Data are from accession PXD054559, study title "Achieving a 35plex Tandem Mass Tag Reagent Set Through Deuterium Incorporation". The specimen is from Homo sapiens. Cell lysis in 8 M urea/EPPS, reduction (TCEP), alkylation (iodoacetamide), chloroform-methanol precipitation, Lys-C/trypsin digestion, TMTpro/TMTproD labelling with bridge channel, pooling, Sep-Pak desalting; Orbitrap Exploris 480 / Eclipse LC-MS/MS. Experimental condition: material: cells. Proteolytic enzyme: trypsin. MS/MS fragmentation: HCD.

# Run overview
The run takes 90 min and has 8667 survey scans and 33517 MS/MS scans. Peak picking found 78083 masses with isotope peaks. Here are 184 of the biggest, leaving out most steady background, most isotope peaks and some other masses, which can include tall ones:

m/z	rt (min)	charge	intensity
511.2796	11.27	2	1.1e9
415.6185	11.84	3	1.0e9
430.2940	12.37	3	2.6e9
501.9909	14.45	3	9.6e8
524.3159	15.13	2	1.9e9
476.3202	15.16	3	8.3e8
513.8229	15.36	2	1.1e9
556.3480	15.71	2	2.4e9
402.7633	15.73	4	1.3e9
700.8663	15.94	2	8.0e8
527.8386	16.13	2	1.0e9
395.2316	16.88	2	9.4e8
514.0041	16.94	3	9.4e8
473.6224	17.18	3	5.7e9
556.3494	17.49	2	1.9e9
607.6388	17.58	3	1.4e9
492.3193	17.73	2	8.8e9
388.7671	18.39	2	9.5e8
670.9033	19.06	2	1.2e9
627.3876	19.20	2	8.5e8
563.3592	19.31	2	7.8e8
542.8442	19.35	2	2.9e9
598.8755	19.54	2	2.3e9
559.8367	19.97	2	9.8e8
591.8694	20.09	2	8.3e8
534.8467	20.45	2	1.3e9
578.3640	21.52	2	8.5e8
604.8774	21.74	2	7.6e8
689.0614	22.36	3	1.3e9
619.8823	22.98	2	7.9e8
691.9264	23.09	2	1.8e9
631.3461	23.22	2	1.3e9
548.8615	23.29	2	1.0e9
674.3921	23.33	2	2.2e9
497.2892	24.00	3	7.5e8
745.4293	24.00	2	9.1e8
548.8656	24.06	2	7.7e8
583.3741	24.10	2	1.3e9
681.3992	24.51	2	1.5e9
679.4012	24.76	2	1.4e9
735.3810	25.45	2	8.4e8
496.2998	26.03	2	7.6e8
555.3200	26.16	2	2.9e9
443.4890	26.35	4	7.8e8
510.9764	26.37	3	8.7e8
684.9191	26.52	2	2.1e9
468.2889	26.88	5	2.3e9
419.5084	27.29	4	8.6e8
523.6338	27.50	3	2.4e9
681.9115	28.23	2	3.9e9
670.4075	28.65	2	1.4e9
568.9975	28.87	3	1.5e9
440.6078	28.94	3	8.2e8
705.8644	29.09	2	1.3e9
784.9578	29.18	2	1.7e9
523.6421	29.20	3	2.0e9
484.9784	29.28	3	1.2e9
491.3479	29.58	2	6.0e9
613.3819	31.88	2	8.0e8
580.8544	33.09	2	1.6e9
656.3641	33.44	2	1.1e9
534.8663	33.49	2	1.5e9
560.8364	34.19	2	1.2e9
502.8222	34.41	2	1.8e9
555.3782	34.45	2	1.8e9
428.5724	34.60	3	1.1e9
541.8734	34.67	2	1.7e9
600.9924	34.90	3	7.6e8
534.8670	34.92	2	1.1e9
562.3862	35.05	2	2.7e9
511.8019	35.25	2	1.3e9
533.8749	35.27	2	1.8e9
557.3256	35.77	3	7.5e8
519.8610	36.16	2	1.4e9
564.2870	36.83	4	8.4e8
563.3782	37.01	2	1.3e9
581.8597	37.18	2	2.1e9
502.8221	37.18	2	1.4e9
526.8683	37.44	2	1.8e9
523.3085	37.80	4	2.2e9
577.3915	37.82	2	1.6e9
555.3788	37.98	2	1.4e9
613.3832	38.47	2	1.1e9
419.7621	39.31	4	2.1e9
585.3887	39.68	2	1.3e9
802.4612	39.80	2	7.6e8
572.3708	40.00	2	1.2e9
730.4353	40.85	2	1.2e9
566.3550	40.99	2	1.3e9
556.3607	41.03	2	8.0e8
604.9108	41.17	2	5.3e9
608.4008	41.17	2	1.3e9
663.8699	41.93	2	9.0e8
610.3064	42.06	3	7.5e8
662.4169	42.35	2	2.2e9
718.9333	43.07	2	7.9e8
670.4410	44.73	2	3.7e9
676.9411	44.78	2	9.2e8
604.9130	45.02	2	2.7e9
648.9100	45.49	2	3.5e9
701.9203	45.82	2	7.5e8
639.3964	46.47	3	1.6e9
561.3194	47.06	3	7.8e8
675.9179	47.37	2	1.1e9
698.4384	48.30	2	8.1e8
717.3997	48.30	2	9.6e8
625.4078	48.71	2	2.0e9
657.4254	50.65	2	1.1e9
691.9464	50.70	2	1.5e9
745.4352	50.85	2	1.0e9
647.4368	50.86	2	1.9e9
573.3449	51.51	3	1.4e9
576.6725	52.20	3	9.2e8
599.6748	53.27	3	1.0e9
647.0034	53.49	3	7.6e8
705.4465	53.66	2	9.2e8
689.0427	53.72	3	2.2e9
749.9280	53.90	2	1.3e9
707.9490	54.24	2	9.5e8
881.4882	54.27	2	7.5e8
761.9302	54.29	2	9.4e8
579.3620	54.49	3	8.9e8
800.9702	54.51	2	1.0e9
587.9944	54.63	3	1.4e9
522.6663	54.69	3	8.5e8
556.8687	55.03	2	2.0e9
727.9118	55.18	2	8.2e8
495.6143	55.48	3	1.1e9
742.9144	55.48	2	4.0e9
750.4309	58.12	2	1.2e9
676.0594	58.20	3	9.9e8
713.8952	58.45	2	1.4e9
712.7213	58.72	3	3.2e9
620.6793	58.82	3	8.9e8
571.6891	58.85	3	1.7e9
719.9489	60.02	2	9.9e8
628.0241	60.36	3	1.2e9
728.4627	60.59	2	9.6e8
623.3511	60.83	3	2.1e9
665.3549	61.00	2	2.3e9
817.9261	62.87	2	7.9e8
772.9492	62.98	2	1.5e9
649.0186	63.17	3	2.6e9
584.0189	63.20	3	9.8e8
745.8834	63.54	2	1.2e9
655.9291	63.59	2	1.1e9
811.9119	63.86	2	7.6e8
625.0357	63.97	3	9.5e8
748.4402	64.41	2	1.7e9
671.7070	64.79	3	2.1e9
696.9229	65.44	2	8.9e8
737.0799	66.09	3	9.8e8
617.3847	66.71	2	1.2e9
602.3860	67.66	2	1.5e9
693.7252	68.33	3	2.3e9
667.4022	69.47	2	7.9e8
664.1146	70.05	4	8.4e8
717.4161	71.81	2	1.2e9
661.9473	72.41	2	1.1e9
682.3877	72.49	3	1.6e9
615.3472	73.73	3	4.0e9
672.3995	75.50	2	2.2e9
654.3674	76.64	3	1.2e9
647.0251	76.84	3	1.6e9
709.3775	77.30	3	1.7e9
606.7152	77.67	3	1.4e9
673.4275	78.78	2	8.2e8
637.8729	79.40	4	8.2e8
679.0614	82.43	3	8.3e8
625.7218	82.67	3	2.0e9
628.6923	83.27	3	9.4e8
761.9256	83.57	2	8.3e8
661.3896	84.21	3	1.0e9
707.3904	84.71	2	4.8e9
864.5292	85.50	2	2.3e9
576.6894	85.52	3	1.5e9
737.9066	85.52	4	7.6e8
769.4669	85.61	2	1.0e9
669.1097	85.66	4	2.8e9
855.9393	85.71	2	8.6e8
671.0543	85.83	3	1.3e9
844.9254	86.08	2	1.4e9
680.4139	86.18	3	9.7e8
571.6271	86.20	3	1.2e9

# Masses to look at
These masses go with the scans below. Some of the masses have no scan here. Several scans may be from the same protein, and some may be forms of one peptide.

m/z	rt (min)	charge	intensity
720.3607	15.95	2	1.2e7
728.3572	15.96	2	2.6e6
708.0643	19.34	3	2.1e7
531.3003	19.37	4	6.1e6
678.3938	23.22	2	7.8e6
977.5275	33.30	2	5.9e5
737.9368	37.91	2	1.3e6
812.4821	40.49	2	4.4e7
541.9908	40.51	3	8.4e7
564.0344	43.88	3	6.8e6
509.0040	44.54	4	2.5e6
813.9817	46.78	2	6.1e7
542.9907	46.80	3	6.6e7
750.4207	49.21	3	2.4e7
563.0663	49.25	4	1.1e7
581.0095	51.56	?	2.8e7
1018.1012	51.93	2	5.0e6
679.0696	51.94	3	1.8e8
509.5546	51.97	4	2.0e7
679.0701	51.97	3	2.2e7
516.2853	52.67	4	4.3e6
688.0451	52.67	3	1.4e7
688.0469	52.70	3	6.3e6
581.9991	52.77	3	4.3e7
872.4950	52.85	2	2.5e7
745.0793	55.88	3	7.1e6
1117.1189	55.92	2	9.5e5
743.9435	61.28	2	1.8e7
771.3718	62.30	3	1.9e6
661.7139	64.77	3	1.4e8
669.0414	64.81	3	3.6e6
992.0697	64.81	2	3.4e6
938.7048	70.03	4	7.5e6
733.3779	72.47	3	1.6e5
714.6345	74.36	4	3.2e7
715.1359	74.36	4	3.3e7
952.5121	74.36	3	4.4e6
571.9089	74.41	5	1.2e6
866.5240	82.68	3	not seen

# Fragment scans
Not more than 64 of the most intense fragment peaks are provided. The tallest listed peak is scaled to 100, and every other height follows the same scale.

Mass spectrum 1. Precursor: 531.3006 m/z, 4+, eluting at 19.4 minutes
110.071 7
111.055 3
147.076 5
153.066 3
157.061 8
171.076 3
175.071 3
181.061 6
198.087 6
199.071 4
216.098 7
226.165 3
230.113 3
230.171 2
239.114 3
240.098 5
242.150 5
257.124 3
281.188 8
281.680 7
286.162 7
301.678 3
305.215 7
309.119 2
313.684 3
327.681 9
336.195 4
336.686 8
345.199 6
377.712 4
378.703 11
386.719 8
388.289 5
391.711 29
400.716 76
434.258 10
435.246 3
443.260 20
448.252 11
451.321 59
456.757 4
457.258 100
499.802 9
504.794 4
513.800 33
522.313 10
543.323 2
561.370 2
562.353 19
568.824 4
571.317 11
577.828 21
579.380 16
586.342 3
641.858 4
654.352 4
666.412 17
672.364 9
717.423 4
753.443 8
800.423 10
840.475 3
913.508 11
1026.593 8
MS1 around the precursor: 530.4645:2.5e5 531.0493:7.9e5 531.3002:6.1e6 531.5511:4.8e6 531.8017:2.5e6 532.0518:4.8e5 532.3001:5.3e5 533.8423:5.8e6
Suggested sequence: [TMTpro]-EHTQLLQQSSSQK[TMTpro] (prob. 0.99)
Peaks accounted for: [(110.071, "imm(H)"), (147.076, "internal-SS-CO"), (157.061, "internal-SS-H2O"), (175.071, "internal-SS"), (198.087, "internal-QS-H2O"), (216.098, "internal-QS"), (226.165, "y1++"), (230.113, "internal-TQ"), (239.114, "internal-HT"), (242.150, "internal-QL"), (257.124, "internal-QQ"), (281.680, "y2-NH3++"), (286.162, "b2++"), (305.215, "intact tag"), (327.681, "b3-H2O++"), (336.686, "b3++"), (391.711, "b4-H2O++"), (400.716, "b4++"), (434.258, "b1"), (448.252, "b5-H2O++"), (451.321, "y1"), (457.258, "b5++"), (504.794, "b6-H2O++"), (513.800, "b6++"), (543.323, "a2"), (561.370, "y2-H2O"), (562.353, "y2-NH3"), (568.824, "b7-H2O++"), (571.317, "b2"), (577.828, "b7++"), (579.380, "y2"), (641.858, "b8++"), (654.352, "b3-H2O"), (666.412, "y3"), (672.364, "b3"), (753.443, "y4"), (800.423, "b4"), (840.475, "y5"), (913.508, "b5"), (1026.593, "b6")]

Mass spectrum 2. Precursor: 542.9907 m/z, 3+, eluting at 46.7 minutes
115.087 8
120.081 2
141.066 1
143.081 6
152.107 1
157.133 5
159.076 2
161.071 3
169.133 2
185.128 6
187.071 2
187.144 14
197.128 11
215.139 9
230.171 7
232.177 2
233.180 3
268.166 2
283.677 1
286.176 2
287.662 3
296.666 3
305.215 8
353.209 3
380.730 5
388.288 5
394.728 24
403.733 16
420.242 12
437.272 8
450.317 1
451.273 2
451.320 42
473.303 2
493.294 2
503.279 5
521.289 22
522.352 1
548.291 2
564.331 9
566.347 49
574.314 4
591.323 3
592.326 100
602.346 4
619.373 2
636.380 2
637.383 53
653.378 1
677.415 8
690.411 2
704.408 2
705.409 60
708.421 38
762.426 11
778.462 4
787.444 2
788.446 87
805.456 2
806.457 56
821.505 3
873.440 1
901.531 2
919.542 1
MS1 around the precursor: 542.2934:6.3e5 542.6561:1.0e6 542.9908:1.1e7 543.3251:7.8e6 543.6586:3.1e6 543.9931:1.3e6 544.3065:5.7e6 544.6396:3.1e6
Suggested sequence: [TMTpro]-DTALTIAADK[TMTpro] (prob. 0.99)
Peaks accounted for: [(115.087, "internal-AA-CO"), (143.081, "internal-AA"), (157.133, "internal-AL-CO"), (159.076, "internal-AD-CO"), (185.128, "internal-AL"), (187.071, "internal-AD"), (187.144, "internal-LT-CO"), (197.128, "internal-LT-H2O"), (215.139, "internal-LT"), (268.166, "internal-TAL-H2O"), (283.677, "y2++"), (286.176, "internal-TAL"), (305.215, "intact tag"), (420.242, "b1"), (451.320, "y1"), (493.294, "a2"), (503.279, "b2-H2O"), (521.289, "b2"), (564.331, "a3"), (566.347, "y2"), (574.314, "b3-H2O"), (592.326, "b3"), (619.373, "y3-H2O"), (637.383, "y3"), (677.415, "a4"), (690.411, "y4-H2O"), (705.409, "b4"), (708.421, "y4"), (778.462, "a5"), (788.446, "b5-H2O"), (806.457, "b5"), (821.505, "y5"), (901.531, "b6-H2O"), (919.542, "b6")]

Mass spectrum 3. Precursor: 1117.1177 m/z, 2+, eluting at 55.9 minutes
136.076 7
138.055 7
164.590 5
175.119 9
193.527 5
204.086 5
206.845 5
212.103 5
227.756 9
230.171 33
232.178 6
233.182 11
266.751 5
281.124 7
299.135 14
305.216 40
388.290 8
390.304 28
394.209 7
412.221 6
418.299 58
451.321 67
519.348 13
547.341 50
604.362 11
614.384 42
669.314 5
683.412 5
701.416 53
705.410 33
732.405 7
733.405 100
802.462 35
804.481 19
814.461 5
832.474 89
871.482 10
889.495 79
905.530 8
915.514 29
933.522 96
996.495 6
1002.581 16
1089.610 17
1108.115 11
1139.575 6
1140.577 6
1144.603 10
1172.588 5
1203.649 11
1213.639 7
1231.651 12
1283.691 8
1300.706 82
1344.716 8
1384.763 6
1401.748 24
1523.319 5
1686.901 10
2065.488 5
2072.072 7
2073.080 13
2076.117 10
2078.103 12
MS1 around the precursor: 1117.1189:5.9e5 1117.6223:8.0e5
Suggested sequence: [TMTpro]-LEGEVTPNSLSTSYK[TMTpro] (prob. 0.99)
Peaks accounted for: [(136.076, "imm(Y)"), (212.103, "internal-PN"), (281.124, "internal-PNS-H2O"), (299.135, "internal-PNS"), (305.216, "intact tag"), (390.304, "a1"), (412.221, "internal-VTPN"), (418.299, "b1"), (451.321, "y1"), (519.348, "a2"), (547.341, "b2"), (604.362, "b3"), (614.384, "y2"), (683.412, "y3-H2O"), (701.416, "y3"), (705.410, "a4"), (733.405, "b4"), (802.462, "y4"), (804.481, "a5"), (814.461, "b5-H2O"), (832.474, "b5"), (871.482, "y5-H2O"), (889.495, "y5"), (905.530, "a6"), (915.514, "b6-H2O"), (933.522, "b6"), (1002.581, "y6"), (1089.610, "y7"), (1108.115, "precursor-H2O++"), (1203.649, "y8"), (1213.639, "b9-H2O"), (1231.651, "b9"), (1283.691, "y9-NH3"), (1300.706, "y9"), (1401.748, "y10"), (1686.901, "y13")]

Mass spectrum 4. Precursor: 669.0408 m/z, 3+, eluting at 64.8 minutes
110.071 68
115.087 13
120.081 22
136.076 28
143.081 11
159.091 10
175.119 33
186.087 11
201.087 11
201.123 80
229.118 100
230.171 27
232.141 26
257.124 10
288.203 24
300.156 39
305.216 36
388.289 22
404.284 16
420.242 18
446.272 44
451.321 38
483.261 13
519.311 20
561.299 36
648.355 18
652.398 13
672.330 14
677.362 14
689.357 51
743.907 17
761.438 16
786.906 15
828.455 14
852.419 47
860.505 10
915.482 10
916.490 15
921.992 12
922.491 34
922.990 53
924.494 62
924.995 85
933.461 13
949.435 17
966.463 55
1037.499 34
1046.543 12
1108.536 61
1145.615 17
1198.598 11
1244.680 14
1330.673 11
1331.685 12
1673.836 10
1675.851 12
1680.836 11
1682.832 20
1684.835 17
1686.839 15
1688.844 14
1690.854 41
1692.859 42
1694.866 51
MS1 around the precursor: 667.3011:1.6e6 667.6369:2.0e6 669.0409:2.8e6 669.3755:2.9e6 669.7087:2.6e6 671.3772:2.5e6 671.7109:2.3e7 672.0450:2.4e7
Suggested sequence: [TMTpro]-VDEIVVLSGDNSK[TMTpro] plus a sodium ion in place of a proton (+21.982 Da), site not determined (prob. 0.40); or another sequence or form (prob. 0.60)
Peaks accounted for: [(305.216, "intact tag"), (404.284, "b1"), (451.321, "y1"), (519.311, "b2"), (648.355, "b3"), (652.398, "y3"), (743.907, "y11++"), (761.438, "b4"), (860.505, "b5"), (933.461, "y6"), (1046.543, "y7"), (1145.615, "y8"), (1244.680, "y9")]

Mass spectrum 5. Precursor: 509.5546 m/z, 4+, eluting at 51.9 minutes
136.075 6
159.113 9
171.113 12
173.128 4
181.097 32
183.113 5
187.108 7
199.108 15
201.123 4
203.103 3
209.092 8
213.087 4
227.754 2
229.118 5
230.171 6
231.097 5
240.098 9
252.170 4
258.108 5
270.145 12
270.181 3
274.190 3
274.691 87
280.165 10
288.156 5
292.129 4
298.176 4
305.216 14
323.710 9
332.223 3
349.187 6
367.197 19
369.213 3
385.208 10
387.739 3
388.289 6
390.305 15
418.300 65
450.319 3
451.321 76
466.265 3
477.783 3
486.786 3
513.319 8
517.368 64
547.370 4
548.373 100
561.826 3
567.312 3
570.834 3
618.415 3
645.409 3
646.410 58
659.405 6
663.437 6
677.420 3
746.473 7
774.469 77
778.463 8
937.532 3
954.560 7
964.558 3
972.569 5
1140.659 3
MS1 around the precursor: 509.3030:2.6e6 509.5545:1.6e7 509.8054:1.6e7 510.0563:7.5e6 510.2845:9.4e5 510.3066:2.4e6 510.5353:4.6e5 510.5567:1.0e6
Suggested sequence: [TMTpro]-IVEQPTVSVTEPK[TMTpro] (prob. 0.99)
Peaks accounted for: [(159.113, "internal-VS-CO"), (171.113, "internal-PT-CO"), (173.128, "internal-TV-CO"), (181.097, "internal-PT-H2O"), (183.113, "internal-TV-H2O"), (187.108, "internal-VS"), (199.108, "internal-PT"), (201.123, "internal-TV"), (203.103, "internal-TE-CO"), (213.087, "internal-TE-H2O"), (229.118, "internal-VE"), (231.097, "internal-TE"), (240.098, "internal-EQ-H2O"), (258.108, "internal-EQ"), (270.145, "internal-TVS-H2O"), (274.691, "y2++"), (280.165, "internal-PTV-H2O"), (288.156, "internal-TVS"), (298.176, "internal-PTV"), (305.216, "intact tag"), (385.208, "internal-PTVS"), (390.305, "a1"), (418.300, "b1"), (451.321, "y1"), (517.368, "b2"), (548.373, "y2"), (618.415, "a3"), (646.410, "b3"), (659.405, "y3-H2O"), (677.420, "y3"), (746.473, "a4"), (774.469, "b4"), (778.463, "y4"), (954.560, "b6-H2O"), (964.558, "y6"), (972.569, "b6"), (1140.659, "b8-H2O")]

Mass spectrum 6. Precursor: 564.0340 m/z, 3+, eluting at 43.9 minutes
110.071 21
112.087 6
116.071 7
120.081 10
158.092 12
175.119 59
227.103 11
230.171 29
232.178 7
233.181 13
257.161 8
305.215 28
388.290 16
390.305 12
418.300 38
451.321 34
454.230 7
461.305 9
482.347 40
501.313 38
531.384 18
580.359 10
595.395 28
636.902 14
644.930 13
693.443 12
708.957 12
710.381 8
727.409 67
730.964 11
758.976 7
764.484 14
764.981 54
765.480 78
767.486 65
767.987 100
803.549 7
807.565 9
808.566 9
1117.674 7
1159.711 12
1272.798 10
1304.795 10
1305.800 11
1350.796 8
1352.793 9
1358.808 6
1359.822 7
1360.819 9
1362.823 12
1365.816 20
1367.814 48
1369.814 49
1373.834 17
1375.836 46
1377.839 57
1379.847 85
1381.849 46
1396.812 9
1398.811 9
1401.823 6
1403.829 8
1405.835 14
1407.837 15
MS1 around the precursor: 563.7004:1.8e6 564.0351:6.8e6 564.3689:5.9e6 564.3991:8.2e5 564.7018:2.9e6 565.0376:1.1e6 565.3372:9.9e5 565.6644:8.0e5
Suggested sequence: [TMTpro]-LIK[TMTpro]PEVQVR (prob. 0.99)
Peaks accounted for: [(112.087, "imm(R-NH3)"), (158.092, "y1-NH3"), (175.119, "y1"), (257.161, "y2-NH3"), (305.215, "intact tag"), (390.305, "a1"), (418.300, "b1"), (454.230, "internal-PEVQ"), (482.347, "b3++"), (501.313, "y4"), (531.384, "b2"), (580.359, "y7++"), (595.395, "b5++"), (636.902, "y8++"), (644.930, "b6++"), (708.957, "b7++"), (710.381, "y6-NH3"), (727.409, "y6"), (1159.711, "y7"), (1272.798, "y8")]

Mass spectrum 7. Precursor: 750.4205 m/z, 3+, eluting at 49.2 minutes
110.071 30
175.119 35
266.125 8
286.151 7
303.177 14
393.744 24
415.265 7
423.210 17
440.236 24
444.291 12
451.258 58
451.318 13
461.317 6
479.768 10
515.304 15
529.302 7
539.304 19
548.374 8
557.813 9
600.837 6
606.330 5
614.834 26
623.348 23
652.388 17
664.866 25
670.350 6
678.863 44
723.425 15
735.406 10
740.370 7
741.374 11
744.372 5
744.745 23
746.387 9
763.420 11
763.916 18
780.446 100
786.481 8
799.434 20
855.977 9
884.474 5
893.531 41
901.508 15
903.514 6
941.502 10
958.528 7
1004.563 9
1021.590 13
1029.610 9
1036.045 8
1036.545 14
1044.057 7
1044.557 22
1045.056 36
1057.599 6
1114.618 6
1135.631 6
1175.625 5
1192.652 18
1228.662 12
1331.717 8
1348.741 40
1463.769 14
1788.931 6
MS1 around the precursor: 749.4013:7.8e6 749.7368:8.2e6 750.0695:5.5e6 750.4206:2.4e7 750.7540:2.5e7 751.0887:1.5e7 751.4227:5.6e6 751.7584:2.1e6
Suggested sequence: [TMTpro]-RPLDDGVGNQLGALVHQR (prob. 0.99)
Peaks accounted for: [(110.071, "imm(H)"), (175.119, "y1"), (266.125, "internal-HQ"), (286.151, "y2-NH3"), (303.177, "y2"), (393.744, "b4++"), (423.210, "y3-NH3"), (440.236, "y3"), (451.258, "b5++"), (461.317, "b1"), (479.768, "b6++"), (529.302, "b7++"), (539.304, "y4"), (557.813, "b8++"), (614.834, "b9++"), (652.388, "y5"), (670.350, "b10-NH3++"), (678.863, "b10++"), (723.425, "y6"), (735.406, "b11++"), (744.745, "precursor-NH3+++"), (763.420, "y7-NH3"), (763.916, "b12++"), (780.446, "y7"), (786.481, "b4"), (799.434, "b13++"), (855.977, "b14++"), (884.474, "b5-NH3"), (893.531, "y8"), (901.508, "b5"), (941.502, "b6-NH3"), (958.528, "b6"), (1004.563, "y9-NH3"), (1021.590, "y9"), (1057.599, "b7"), (1114.618, "b8"), (1135.631, "y10"), (1175.625, "y11-NH3"), (1192.652, "y11"), (1228.662, "b9"), (1331.717, "y13-NH3"), (1348.741, "y13"), (1463.769, "y14"), (1788.931, "y17")]

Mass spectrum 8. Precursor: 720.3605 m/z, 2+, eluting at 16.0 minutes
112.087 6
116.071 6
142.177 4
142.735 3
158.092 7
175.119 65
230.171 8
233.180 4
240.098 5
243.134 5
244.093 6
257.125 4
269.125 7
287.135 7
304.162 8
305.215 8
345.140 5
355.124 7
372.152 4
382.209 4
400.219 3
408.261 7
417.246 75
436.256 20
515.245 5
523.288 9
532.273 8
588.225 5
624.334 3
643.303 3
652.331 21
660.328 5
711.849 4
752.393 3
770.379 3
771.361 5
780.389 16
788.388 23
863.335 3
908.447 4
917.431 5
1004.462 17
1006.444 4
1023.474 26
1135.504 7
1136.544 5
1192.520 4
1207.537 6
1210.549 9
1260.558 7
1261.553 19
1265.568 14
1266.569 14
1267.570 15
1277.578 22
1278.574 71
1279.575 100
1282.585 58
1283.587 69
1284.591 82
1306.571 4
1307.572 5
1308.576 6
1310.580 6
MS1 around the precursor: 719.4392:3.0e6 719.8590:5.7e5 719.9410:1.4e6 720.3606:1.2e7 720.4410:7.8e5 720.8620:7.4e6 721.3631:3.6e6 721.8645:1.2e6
Suggested sequence: [TMTpro]-MSEQQDLER (prob. 0.99)
Peaks accounted for: [(112.087, "imm(R-NH3)"), (158.092, "y1-NH3"), (175.119, "y1"), (287.135, "y2-NH3"), (304.162, "y2"), (305.215, "intact tag"), (345.140, "internal-SEQ"), (372.152, "internal-QQD"), (400.219, "y3-NH3"), (408.261, "a1"), (417.246, "y3"), (436.256, "b1"), (515.245, "y4-NH3"), (523.288, "b2"), (532.273, "y4"), (624.334, "a3"), (643.303, "y5-NH3"), (652.331, "b3"), (660.328, "y5"), (711.849, "precursor-NH3++"), (752.393, "a4"), (770.379, "y6-H2O"), (771.361, "y6-NH3"), (780.389, "b4"), (788.388, "y6"), (908.447, "b5"), (917.431, "y7"), (1004.462, "y8"), (1006.444, "b6-NH3"), (1023.474, "b6")]

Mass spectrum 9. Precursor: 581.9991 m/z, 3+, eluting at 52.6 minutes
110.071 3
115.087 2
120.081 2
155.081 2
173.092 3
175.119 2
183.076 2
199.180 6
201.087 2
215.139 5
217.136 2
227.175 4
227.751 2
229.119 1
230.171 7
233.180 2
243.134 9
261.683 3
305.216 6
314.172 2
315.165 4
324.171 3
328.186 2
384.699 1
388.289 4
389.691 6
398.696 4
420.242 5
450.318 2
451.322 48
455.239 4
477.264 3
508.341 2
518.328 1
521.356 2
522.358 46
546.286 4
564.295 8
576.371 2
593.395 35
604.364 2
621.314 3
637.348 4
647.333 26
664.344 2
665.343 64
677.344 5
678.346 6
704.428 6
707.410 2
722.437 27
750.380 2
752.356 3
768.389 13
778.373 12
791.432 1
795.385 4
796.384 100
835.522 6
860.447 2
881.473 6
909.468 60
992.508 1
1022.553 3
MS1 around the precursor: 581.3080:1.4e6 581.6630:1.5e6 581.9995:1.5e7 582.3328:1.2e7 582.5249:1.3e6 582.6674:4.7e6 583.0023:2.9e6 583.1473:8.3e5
Suggested sequence: [TMTpro]-DGSTMLIEAAK[TMTpro] (prob. 0.99)
Peaks accounted for: [(173.092, "internal-EA-CO"), (183.076, "internal-EA-H2O"), (199.180, "internal-LI-CO"), (201.087, "internal-EA"), (215.139, "internal-IE-CO"), (227.175, "internal-LI"), (243.134, "internal-IE"), (261.683, "y2++"), (305.216, "intact tag"), (314.172, "internal-IEA"), (420.242, "b1"), (451.322, "y1"), (477.264, "b2"), (522.358, "y2"), (546.286, "b3-H2O"), (564.295, "b3"), (576.371, "y3-NH3"), (593.395, "y3"), (637.348, "a4"), (647.333, "b4-H2O"), (665.343, "b4"), (704.428, "y4-H2O"), (722.437, "y4"), (768.389, "a5"), (778.373, "b5-H2O"), (796.384, "b5"), (835.522, "y5"), (881.473, "a6"), (909.468, "b6"), (1022.553, "b7")]

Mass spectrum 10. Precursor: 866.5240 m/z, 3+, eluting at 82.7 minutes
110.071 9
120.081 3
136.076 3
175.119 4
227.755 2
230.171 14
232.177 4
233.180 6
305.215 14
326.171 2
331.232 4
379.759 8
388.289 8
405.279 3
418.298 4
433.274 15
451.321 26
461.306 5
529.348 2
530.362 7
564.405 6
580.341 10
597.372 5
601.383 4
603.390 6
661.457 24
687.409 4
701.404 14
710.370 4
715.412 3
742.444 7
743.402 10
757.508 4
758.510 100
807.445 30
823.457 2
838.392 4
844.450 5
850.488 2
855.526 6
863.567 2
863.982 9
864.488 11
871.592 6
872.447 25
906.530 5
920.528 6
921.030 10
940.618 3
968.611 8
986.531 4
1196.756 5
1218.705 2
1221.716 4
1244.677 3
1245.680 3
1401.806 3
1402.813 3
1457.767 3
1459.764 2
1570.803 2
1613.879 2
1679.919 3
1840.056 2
Suggested sequence: [TMTpro]-QFYEPK[TMTpro]PDLLPPLK[TMTpro] (prob. 0.99)
Peaks accounted for: [(120.081, "imm(F)"), (136.076, "imm(Y)"), (305.215, "intact tag"), (326.171, "internal-PDL"), (331.232, "y3++"), (379.759, "y4++"), (405.279, "a1"), (433.274, "b1"), (451.321, "y1"), (530.362, "internal-PK[TMTpro]"), (564.405, "y2"), (580.341, "b2"), (661.457, "y3"), (701.404, "b6++"), (715.412, "a3"), (742.444, "internal-PK[TMTpro]PD"), (743.402, "b3"), (758.510, "y4"), (807.445, "b8++"), (844.450, "a4"), (855.526, "internal-PK[TMTpro]PDL"), (863.567, "y10++"), (863.982, "b9++"), (864.488, "b9++ 13C"), (871.592, "y5"), (872.447, "b4"), (920.528, "b10++"), (921.030, "b10++ 13C"), (968.611, "internal-PK[TMTpro]PDLL"), (1196.756, "y8"), (1401.806, "b6"), (1402.813, "b6 13C"), (1613.879, "b8"), (1840.056, "b10")]

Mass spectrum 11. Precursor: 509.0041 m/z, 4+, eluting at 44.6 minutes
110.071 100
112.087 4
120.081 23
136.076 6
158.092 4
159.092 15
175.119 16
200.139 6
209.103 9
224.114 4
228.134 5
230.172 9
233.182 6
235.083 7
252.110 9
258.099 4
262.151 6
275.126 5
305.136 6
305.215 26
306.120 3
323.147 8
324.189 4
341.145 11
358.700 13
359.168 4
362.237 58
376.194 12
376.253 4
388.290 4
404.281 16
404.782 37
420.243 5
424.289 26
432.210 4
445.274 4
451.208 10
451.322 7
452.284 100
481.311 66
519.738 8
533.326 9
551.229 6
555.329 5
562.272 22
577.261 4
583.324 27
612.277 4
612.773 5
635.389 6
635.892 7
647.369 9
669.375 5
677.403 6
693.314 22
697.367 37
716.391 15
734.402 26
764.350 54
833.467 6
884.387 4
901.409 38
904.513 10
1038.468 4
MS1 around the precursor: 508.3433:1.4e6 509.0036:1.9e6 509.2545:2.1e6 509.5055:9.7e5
Suggested sequence: [TMTpro]-FMNLANHHAMWNSR (prob. 0.99)
Peaks accounted for: [(110.071, "imm(H)"), (112.087, "imm(R-NH3)"), (120.081, "imm(F)"), (158.092, "y1-NH3"), (159.092, "imm(W)"), (175.119, "y1"), (200.139, "internal-NL-CO"), (209.103, "internal-HA"), (224.114, "internal-NH-CO"), (228.134, "internal-NL"), (252.110, "internal-NH"), (262.151, "y2"), (275.126, "internal-HH"), (305.215, "intact tag"), (323.147, "internal-ANH"), (359.168, "y3-NH3"), (376.194, "y3"), (424.289, "a1"), (451.208, "y7++"), (452.284, "b1"), (519.738, "y8++"), (555.329, "a2"), (562.272, "y4"), (583.324, "b2"), (612.277, "y10++"), (612.773, "y10++ 13C"), (669.375, "a3"), (693.314, "y5"), (697.367, "b3"), (764.350, "y6"), (884.387, "y7-NH3"), (901.409, "y7"), (1038.468, "y8")]

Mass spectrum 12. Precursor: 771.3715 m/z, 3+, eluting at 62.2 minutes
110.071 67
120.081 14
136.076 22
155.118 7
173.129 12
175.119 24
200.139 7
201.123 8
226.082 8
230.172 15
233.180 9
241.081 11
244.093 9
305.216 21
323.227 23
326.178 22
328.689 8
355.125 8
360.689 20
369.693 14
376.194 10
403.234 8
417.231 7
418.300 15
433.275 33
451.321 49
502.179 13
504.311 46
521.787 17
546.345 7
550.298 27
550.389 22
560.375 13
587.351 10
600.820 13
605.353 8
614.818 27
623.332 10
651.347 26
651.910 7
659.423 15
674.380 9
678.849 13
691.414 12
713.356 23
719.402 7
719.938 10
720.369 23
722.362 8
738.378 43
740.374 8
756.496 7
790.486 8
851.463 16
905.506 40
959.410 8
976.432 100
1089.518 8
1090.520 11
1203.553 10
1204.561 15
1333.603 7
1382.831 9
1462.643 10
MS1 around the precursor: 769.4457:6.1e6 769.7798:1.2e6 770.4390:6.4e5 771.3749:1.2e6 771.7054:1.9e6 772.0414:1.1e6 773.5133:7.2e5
Suggested sequence: unknown

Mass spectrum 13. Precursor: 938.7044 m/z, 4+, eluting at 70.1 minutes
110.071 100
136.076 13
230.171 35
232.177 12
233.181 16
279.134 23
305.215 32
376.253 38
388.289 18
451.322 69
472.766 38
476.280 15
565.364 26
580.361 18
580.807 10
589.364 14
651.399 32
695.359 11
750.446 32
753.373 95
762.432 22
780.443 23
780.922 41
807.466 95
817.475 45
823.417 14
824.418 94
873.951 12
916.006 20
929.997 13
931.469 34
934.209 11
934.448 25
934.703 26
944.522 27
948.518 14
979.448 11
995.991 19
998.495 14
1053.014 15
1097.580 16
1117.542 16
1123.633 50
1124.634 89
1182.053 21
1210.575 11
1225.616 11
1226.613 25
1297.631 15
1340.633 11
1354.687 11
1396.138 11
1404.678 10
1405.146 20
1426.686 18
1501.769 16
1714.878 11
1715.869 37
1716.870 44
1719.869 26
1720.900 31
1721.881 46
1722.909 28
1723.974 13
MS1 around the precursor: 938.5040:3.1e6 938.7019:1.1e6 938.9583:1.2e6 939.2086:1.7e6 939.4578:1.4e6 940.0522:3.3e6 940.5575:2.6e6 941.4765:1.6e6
Suggested sequence: [TMTpro]-GNILDMVLREDGEDENEEGTASEHGGQNK[TMTpro] (prob. 0.99)
Peaks accounted for: [(110.071, "imm(H)"), (305.215, "intact tag"), (451.322, "y1"), (472.766, "y6++"), (476.280, "b2"), (565.364, "y2"), (580.807, "y8++"), (589.364, "b3"), (695.359, "y11++"), (750.446, "y4"), (780.922, "b11++"), (807.466, "y5"), (817.475, "b5"), (873.951, "b13++"), (931.469, "b14++"), (934.209, "precursor-H2O++++"), (934.448, "precursor-NH3++++"), (934.703, "precursor-NH3++++ 13C"), (944.522, "y6"), (948.518, "b6"), (995.991, "b15++"), (1053.014, "b16++"), (1117.542, "b17++"), (1182.053, "b18++"), (1210.575, "b19++"), (1396.138, "b23-NH3++")]

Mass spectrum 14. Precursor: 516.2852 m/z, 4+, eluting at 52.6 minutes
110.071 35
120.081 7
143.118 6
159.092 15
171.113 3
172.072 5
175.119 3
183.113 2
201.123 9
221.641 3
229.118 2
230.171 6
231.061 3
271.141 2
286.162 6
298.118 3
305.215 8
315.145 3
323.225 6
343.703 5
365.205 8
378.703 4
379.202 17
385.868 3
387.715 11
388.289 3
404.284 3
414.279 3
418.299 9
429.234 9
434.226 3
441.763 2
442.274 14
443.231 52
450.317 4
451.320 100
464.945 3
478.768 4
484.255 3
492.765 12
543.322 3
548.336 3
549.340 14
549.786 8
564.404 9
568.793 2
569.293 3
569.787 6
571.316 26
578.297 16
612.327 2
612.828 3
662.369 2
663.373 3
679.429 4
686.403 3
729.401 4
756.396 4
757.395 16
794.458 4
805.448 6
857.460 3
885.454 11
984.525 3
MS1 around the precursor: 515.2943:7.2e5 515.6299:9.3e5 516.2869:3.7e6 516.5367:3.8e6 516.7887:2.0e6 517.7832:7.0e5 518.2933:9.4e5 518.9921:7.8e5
Suggested sequence: [TMTpro]-HEWQVNGLDDIK[TMTpro] (prob. 0.99)
Peaks accounted for: [(110.071, "imm(H)"), (143.118, "internal-GL-CO"), (159.092, "imm(W)"), (171.113, "internal-GL"), (172.072, "internal-NG"), (201.123, "internal-LD-CO"), (221.641, "b1++"), (229.118, "internal-LD"), (231.061, "internal-DD"), (271.141, "internal-VNG"), (286.162, "b2++"), (305.215, "intact tag"), (315.145, "internal-WQ"), (379.202, "b3++"), (414.279, "a1"), (434.226, "b4-H2O++"), (442.274, "b1"), (443.231, "b4++"), (451.320, "y1"), (484.255, "b5-NH3++"), (492.765, "b5++"), (543.322, "a2"), (549.786, "b6++"), (564.404, "y2"), (569.293, "b7-H2O++"), (569.787, "b7-NH3++"), (571.316, "b2"), (578.297, "b7++"), (679.429, "y3"), (729.401, "a3"), (757.395, "b3"), (794.458, "y4"), (857.460, "a4"), (885.454, "b4"), (984.525, "b5")]

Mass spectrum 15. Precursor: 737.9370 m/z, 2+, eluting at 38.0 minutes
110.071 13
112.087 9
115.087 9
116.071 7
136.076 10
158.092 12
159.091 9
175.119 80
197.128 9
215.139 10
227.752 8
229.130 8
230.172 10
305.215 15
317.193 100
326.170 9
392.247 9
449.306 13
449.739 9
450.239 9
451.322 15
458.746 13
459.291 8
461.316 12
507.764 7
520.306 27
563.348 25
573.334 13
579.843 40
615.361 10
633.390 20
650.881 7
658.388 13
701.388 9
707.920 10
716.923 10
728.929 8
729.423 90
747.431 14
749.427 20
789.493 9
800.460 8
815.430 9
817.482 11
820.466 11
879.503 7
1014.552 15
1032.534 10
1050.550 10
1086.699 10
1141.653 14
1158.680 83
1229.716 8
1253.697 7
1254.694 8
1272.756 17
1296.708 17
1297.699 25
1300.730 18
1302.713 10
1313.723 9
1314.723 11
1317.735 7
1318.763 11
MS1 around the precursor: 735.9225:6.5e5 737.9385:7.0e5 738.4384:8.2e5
Suggested sequence: [TMTpro]-RVQELLDAAR (prob. 0.99)
Peaks accounted for: [(112.087, "imm(R-NH3)"), (158.092, "y1-NH3"), (175.119, "y1"), (229.130, "y2-NH3"), (305.215, "intact tag"), (317.193, "y3"), (449.739, "y8-NH3++"), (450.239, "y8-NH3++ 13C"), (461.316, "b1"), (579.843, "b7++"), (615.361, "b8++"), (650.881, "b9++"), (658.388, "y6"), (728.929, "precursor-H2O++"), (729.423, "precursor-NH3++"), (789.493, "a4"), (800.460, "b4-NH3"), (817.482, "b4"), (1014.552, "y9"), (1141.653, "b7-NH3"), (1158.680, "b7"), (1229.716, "b8")]

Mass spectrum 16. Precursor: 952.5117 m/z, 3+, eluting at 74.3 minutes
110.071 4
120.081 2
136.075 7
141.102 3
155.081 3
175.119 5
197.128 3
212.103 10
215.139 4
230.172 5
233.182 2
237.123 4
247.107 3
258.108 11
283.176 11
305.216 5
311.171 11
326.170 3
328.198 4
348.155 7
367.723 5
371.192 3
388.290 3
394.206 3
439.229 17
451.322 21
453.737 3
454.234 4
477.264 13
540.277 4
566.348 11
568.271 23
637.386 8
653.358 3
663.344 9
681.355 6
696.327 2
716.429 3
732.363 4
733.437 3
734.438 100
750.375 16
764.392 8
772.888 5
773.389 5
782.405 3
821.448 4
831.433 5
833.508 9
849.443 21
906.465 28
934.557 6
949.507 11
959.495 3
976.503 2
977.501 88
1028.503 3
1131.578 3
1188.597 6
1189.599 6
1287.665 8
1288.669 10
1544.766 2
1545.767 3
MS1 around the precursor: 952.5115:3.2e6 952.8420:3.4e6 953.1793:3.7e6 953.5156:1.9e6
Suggested sequence: [TMTpro]-GDWSVGAPGGVQEITYTVPADK[TMTpro] (prob. 0.99)
Peaks accounted for: [(136.075, "imm(Y)"), (155.081, "internal-PG"), (197.128, "internal-VP"), (212.103, "internal-PGG"), (215.139, "internal-IT"), (258.108, "internal-QE"), (305.216, "intact tag"), (311.171, "internal-PGGV"), (367.723, "y4++"), (371.192, "internal-QEI"), (439.229, "internal-PGGVQ"), (451.322, "y1"), (477.264, "b2"), (566.348, "y2"), (568.271, "internal-PGGVQE"), (637.386, "y3"), (663.344, "b3"), (716.429, "y4-H2O"), (732.363, "b4-H2O"), (734.438, "y4"), (750.375, "b4"), (821.448, "a5"), (831.433, "b5-H2O"), (833.508, "y5"), (849.443, "b5"), (906.465, "b6"), (934.557, "y6"), (949.507, "a7"), (959.495, "b7-H2O"), (977.501, "b7"), (1131.578, "b9"), (1188.597, "b10"), (1189.599, "b10 13C"), (1287.665, "b11"), (1288.669, "b11 13C"), (1544.766, "b13"), (1545.767, "b13 13C")]

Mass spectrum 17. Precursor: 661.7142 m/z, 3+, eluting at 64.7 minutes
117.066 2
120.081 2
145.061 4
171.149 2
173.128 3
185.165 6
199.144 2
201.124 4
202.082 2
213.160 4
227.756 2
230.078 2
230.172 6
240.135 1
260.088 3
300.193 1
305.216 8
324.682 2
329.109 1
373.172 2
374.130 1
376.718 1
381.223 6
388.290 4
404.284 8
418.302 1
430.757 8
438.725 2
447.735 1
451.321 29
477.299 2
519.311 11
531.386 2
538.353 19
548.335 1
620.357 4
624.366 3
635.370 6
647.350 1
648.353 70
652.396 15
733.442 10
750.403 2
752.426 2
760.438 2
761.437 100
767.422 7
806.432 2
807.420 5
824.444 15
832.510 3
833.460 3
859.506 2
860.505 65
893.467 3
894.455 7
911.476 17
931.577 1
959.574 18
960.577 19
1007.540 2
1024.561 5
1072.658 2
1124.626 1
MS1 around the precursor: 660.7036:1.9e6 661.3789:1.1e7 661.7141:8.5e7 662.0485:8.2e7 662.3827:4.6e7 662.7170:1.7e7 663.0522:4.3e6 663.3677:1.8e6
Suggested sequence: [TMTpro]-VDEIVVLSGDNSK[TMTpro] (prob. 0.99)
Peaks accounted for: [(117.066, "internal-SG-CO"), (145.061, "internal-SG"), (171.149, "internal-VV-CO"), (173.128, "internal-LS-CO"), (185.165, "internal-IV-CO"), (199.144, "internal-VV"), (201.124, "internal-LS"), (202.082, "internal-NS"), (213.160, "internal-IV"), (230.078, "internal-DN"), (260.088, "internal-SGD"), (300.193, "internal-VLS"), (305.216, "intact tag"), (373.172, "internal-LSGD"), (374.130, "internal-SGDN"), (404.284, "b1"), (451.321, "y1"), (519.311, "b2"), (538.353, "y2"), (620.357, "a3"), (635.370, "y3-NH3"), (648.353, "b3"), (652.396, "y3"), (733.442, "a4"), (750.403, "y4-NH3"), (761.437, "b4"), (767.422, "y4"), (806.432, "y5-H2O"), (807.420, "y5-NH3"), (824.444, "y5"), (832.510, "a5"), (860.505, "b5"), (893.467, "y6-H2O"), (894.455, "y6-NH3"), (911.476, "y6"), (931.577, "a6"), (959.574, "b6"), (960.577, "b6 13C"), (1007.540, "y7-NH3"), (1024.561, "y7"), (1072.658, "b7")]

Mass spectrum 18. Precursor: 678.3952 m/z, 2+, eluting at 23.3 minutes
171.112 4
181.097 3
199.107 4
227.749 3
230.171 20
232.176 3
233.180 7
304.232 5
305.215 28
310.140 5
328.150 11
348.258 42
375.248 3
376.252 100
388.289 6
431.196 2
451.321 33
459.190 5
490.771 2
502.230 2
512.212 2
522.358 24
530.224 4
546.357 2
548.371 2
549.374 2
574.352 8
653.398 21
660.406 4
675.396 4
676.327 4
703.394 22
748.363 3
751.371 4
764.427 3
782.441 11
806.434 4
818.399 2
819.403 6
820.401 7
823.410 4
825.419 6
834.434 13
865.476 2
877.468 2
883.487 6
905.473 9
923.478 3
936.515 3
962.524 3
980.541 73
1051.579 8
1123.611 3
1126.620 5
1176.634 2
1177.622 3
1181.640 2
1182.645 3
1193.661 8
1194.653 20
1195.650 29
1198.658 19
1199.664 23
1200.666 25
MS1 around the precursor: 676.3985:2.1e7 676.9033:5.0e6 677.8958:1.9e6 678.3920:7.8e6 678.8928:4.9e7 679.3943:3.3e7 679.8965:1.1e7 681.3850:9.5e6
Suggested sequence: [TMTpro]-APTEMAK[TMTpro] (prob. 0.99)
Peaks accounted for: [(171.112, "internal-PT-CO"), (181.097, "internal-PT-H2O"), (199.107, "internal-PT"), (305.215, "intact tag"), (310.140, "internal-PTE-H2O"), (328.150, "internal-PTE"), (348.258, "a1"), (376.252, "b1"), (451.321, "y1"), (459.190, "internal-PTEM"), (490.771, "y6++"), (522.358, "y2"), (530.224, "internal-PTEMA"), (546.357, "a3"), (574.352, "b3"), (653.398, "y3"), (675.396, "a4"), (703.394, "b4"), (764.427, "y4-H2O"), (782.441, "y4"), (834.434, "b5"), (865.476, "y5-H2O"), (883.487, "y5"), (905.473, "b6"), (962.524, "y6-H2O"), (980.541, "y6")]

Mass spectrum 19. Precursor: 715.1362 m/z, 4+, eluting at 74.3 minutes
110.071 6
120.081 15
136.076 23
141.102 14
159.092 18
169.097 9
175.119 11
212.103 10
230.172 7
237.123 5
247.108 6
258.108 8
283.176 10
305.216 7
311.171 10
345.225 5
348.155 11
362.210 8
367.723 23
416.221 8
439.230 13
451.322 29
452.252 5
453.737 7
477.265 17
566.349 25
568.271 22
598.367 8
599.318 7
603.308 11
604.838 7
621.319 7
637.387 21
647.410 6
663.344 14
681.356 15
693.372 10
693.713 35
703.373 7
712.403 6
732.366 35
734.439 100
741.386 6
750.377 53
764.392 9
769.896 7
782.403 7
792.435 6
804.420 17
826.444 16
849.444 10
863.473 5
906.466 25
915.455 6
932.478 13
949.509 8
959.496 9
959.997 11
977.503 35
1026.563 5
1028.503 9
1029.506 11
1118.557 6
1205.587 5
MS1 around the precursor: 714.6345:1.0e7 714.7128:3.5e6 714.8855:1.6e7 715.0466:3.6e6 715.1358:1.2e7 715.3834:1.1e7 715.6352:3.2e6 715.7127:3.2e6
Suggested sequence: [TMTpro]-GDWSVGAPGGVQEITYTVPADK[TMTpro] isolated at M+2 (prob. 0.90)
Peaks accounted for: [(136.076, "imm(Y)"), (141.102, "internal-AP-CO"), (159.092, "imm(W)"), (169.097, "internal-AP"), (212.103, "internal-PGG"), (258.108, "internal-QE"), (305.216, "intact tag"), (311.171, "internal-PGGV"), (367.723, "y4++"), (439.230, "internal-PGGVQ"), (451.322, "y1"), (477.265, "b2"), (566.349, "y2"), (568.271, "internal-PGGVQE"), (637.387, "y3"), (663.344, "b3"), (732.366, "b4-H2O"), (734.439, "y4"), (750.377, "b4"), (849.444, "b5"), (906.466, "b6"), (949.509, "a7"), (959.496, "b7-H2O"), (977.503, "b7")]

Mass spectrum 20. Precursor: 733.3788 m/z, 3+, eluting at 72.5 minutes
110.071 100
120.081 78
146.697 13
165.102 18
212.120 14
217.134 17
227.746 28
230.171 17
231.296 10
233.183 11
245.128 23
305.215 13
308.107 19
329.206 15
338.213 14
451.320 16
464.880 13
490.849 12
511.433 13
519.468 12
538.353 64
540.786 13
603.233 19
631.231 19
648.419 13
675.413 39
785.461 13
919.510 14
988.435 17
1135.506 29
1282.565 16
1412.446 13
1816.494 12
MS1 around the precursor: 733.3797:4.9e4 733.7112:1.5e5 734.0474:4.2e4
Suggested sequence: FC[Carbamidomethyl]ADHPFLFFIQHSK[TMTpro] (prob. 0.99)
Peaks accounted for: [(110.071, "imm(H)"), (120.081, "imm(F)"), (217.134, "internal-PF-CO"), (245.128, "internal-PF"), (305.215, "intact tag"), (308.107, "b2"), (329.206, "y3-H2O++"), (338.213, "y3++"), (451.320, "y1"), (538.353, "y2"), (603.233, "a5"), (631.231, "b5"), (675.413, "y3"), (785.461, "y4-H2O"), (988.435, "b8"), (1135.506, "b9"), (1282.565, "b10")]

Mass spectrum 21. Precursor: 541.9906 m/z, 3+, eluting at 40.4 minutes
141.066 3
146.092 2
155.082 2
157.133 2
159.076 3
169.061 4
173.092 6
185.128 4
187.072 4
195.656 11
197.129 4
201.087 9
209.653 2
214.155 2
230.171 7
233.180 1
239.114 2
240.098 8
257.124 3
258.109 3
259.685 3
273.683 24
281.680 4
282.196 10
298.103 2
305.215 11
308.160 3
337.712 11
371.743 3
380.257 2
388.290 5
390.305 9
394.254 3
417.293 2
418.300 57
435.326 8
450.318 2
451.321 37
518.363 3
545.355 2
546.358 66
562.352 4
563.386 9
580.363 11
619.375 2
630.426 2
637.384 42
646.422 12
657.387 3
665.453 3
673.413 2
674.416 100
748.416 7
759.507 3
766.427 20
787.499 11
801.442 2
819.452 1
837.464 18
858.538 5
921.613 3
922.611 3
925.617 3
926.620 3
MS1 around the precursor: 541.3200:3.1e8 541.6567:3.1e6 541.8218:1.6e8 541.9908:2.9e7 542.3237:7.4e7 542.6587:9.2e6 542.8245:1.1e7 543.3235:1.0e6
Suggested sequence: [TMTpro]-IQQIAEGEK[TMTpro] (prob. 0.99)
Peaks accounted for: [(157.133, "internal-IA-CO"), (159.076, "internal-EG-CO"), (169.061, "internal-EG-H2O"), (173.092, "internal-AE-CO"), (185.128, "internal-IA"), (187.072, "internal-EG"), (201.087, "internal-AE"), (240.098, "internal-AEG-H2O"), (257.124, "internal-QQ"), (258.109, "internal-AEG"), (281.680, "y2-H2O++"), (305.215, "intact tag"), (390.305, "a1"), (418.300, "b1"), (451.321, "y1"), (518.363, "a2"), (546.358, "b2"), (562.352, "y2-H2O"), (580.363, "y2"), (619.375, "y3-H2O"), (637.384, "y3"), (646.422, "a3"), (657.387, "b3-NH3"), (674.416, "b3"), (748.416, "y4-H2O"), (759.507, "a4"), (766.427, "y4"), (787.499, "b4"), (819.452, "y5-H2O"), (837.464, "y5"), (858.538, "b5")]

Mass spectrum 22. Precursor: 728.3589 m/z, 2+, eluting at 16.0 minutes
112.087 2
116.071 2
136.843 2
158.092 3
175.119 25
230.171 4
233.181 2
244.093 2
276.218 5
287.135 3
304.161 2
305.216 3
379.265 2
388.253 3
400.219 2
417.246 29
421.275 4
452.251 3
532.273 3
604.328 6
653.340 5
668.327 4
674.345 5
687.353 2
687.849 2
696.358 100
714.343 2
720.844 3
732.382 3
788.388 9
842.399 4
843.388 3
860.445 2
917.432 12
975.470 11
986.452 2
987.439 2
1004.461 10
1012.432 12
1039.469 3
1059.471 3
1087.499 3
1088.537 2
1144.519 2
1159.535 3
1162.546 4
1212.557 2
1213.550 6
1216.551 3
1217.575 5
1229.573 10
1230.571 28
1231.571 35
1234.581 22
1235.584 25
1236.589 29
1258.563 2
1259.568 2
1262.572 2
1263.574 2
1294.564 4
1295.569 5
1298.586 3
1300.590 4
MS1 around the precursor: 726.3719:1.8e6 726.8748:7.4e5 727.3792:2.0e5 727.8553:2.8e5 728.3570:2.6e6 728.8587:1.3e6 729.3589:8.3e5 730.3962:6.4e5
Compared with scan 8, the neutral mass is about 16.00 Da heavier. Recurring here: scan 8's y1, y2, y3, y4, y6, y7 and y8. Moved by the same mass: that scan's b1 to 452.251, b3 to 668.327, b6 to 1039.469.
Suggested sequence: [TMTpro]-M[Oxidation]SEQQDLER (prob. 0.99)
Peaks accounted for: [(112.087, "imm(R-NH3)"), (158.092, "y1-NH3"), (175.119, "y1"), (287.135, "y2-NH3"), (304.161, "y2"), (305.216, "intact tag"), (400.219, "y3-NH3"), (417.246, "y3"), (452.251, "b1"), (532.273, "y4"), (604.328, "b3-CH4SO"), (668.327, "b3"), (696.358, "precursor-CH4SO++"), (732.382, "b4-CH4SO"), (788.388, "y6"), (860.445, "b5-CH4SO"), (917.432, "y7"), (975.470, "b6-CH4SO"), (986.452, "y8-H2O"), (987.439, "y8-NH3"), (1004.461, "y8"), (1039.469, "b6"), (1263.574, "b8-H2O")]

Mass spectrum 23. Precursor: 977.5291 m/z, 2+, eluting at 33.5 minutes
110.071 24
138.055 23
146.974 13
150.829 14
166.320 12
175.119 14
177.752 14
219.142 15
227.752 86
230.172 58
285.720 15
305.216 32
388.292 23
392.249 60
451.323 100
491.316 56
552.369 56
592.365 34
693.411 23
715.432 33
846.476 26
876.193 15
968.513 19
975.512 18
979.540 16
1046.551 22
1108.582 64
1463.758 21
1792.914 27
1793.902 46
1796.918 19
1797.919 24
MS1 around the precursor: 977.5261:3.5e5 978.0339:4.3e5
Suggested sequence: [TMTpro]-SVTTGGTAEMYTK[TMTpro] (prob. 0.99)
Peaks accounted for: [(305.216, "intact tag"), (392.249, "b1"), (451.323, "y1"), (491.316, "b2"), (552.369, "y2"), (592.365, "b3"), (693.411, "b4"), (715.432, "y3"), (846.476, "y4"), (968.513, "precursor-H2O++"), (975.512, "y5"), (979.540, "b8"), (1046.551, "y6"), (1108.582, "b9")]

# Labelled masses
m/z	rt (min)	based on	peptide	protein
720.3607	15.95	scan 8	[TMTpro]-MSEQQDLER	ECPAS
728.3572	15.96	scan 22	[TMTpro]-M[Oxidation]SEQQDLER	ECPAS
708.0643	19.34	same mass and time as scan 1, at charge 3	[TMTpro]-EHTQLLQQSSSQK[TMTpro]	LRSAM1
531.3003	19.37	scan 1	[TMTpro]-EHTQLLQQSSSQK[TMTpro]	LRSAM1
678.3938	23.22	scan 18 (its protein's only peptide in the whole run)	[TMTpro]-APTEMAK[TMTpro]	SCAF1 (rests on one peptide)
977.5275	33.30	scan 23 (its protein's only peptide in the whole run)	[TMTpro]-SVTTGGTAEMYTK[TMTpro]	NQO2 (rests on one peptide)
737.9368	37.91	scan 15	[TMTpro]-RVQELLDAAR	LRSAM1
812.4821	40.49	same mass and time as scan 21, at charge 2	[TMTpro]-IQQIAEGEK[TMTpro]	FLOT2
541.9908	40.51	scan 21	[TMTpro]-IQQIAEGEK[TMTpro]	FLOT2
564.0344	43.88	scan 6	[TMTpro]-LIK[TMTpro]PEVQVR	ECPAS
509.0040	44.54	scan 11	[TMTpro]-FMNLANHHAMWNSR	ECPAS
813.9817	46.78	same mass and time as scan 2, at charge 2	[TMTpro]-DTALTIAADK[TMTpro]	ANKHD1 (or a close relative)
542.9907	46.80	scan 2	[TMTpro]-DTALTIAADK[TMTpro]	ANKHD1 (or a close relative)
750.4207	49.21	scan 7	[TMTpro]-RPLDDGVGNQLGALVHQR	FUBP3
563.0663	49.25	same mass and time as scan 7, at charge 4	[TMTpro]-RPLDDGVGNQLGALVHQR	FUBP3
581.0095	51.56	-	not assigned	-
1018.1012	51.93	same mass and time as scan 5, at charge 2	[TMTpro]-IVEQPTVSVTEPK[TMTpro]	POLD3
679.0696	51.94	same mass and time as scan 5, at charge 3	[TMTpro]-IVEQPTVSVTEPK[TMTpro]	POLD3
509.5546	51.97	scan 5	[TMTpro]-IVEQPTVSVTEPK[TMTpro]	POLD3
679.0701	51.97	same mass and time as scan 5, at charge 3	[TMTpro]-IVEQPTVSVTEPK[TMTpro]	POLD3
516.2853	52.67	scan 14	[TMTpro]-HEWQVNGLDDIK[TMTpro]	CFL2
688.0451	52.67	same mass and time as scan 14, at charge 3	[TMTpro]-HEWQVNGLDDIK[TMTpro]	CFL2
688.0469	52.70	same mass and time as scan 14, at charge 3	[TMTpro]-HEWQVNGLDDIK[TMTpro]	CFL2
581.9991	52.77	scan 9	[TMTpro]-DGSTMLIEAAK[TMTpro]	ANKHD1 (or a close relative)
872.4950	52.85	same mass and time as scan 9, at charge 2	[TMTpro]-DGSTMLIEAAK[TMTpro]	ANKHD1 (or a close relative)
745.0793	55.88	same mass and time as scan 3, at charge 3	[TMTpro]-LEGEVTPNSLSTSYK[TMTpro]	ANKHD1
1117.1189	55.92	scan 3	[TMTpro]-LEGEVTPNSLSTSYK[TMTpro]	ANKHD1
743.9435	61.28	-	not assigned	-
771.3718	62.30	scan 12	not assigned	-
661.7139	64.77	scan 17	[TMTpro]-VDEIVVLSGDNSK[TMTpro]	FLOT2
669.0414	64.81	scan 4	[TMTpro]-VDEIVVLSGDNSK[TMTpro], carrying a sodium ion in place of a proton (+21.982 Da) at an undetermined site (only a guess)	FLOT2, if the peptide is right
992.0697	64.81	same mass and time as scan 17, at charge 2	[TMTpro]-VDEIVVLSGDNSK[TMTpro]	FLOT2
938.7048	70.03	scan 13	[TMTpro]-GNILDMVLREDGEDENEEGTASEHGGQNK[TMTpro]	FANCI
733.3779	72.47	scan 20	FC[Carbamidomethyl]ADHPFLFFIQHSK[TMTpro]	SERPINB6
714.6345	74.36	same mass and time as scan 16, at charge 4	[TMTpro]-GDWSVGAPGGVQEITYTVPADK[TMTpro]	FUBP3
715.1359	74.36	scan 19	[TMTpro]-GDWSVGAPGGVQEITYTVPADK[TMTpro] isolated at M+2	FUBP3
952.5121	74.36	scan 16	[TMTpro]-GDWSVGAPGGVQEITYTVPADK[TMTpro]	FUBP3
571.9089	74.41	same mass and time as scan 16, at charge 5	[TMTpro]-GDWSVGAPGGVQEITYTVPADK[TMTpro]	FUBP3
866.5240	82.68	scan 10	[TMTpro]-QFYEPK[TMTpro]PDLLPPLK[TMTpro]	FANCI

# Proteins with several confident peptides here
- Scans 1 and 15: 2 peptides of E3 ubiquitin-protein ligase LRSAM1 (LRSAM1, Q6UWE0). These scans cover residues 280-292 and 625-634 of its 723 residues.
- Scans 2, 3 and 9: 3 peptides of Ankyrin repeat and KH domain-containing protein 1 (ANKHD1, Q8IWZ3). These scans cover residues 667-677, 1293-1302 and 1648-1662 of its 2542 residues. 2 of the peptides could also come from a close relative.
- Scans 6, 8, 11 and 22: 3 peptides of Proteasome adapter and scaffold protein ECM29 (ECPAS, Q5VYK3). These scans cover residues 489-497, 771-779 and 1085-1098 of its 1845 residues.
- Scans 7, 16 and 19: 2 peptides of Far upstream element-binding protein 3 (FUBP3, Q96I24). These scans cover residues 58-75 and 344-365 of its 572 residues.
- Scans 10 and 13: 2 peptides of Fanconi anemia group I protein (FANCI, Q9NVI1). These scans cover residues 633-646 and 1291-1319 of its 1328 residues.
- Scans 17 and 21: 2 peptides of Flotillin-2 (FLOT2, Q14254). These scans cover residues 297-305 and 378-390 of its 428 residues. Scan 4 may belong here too.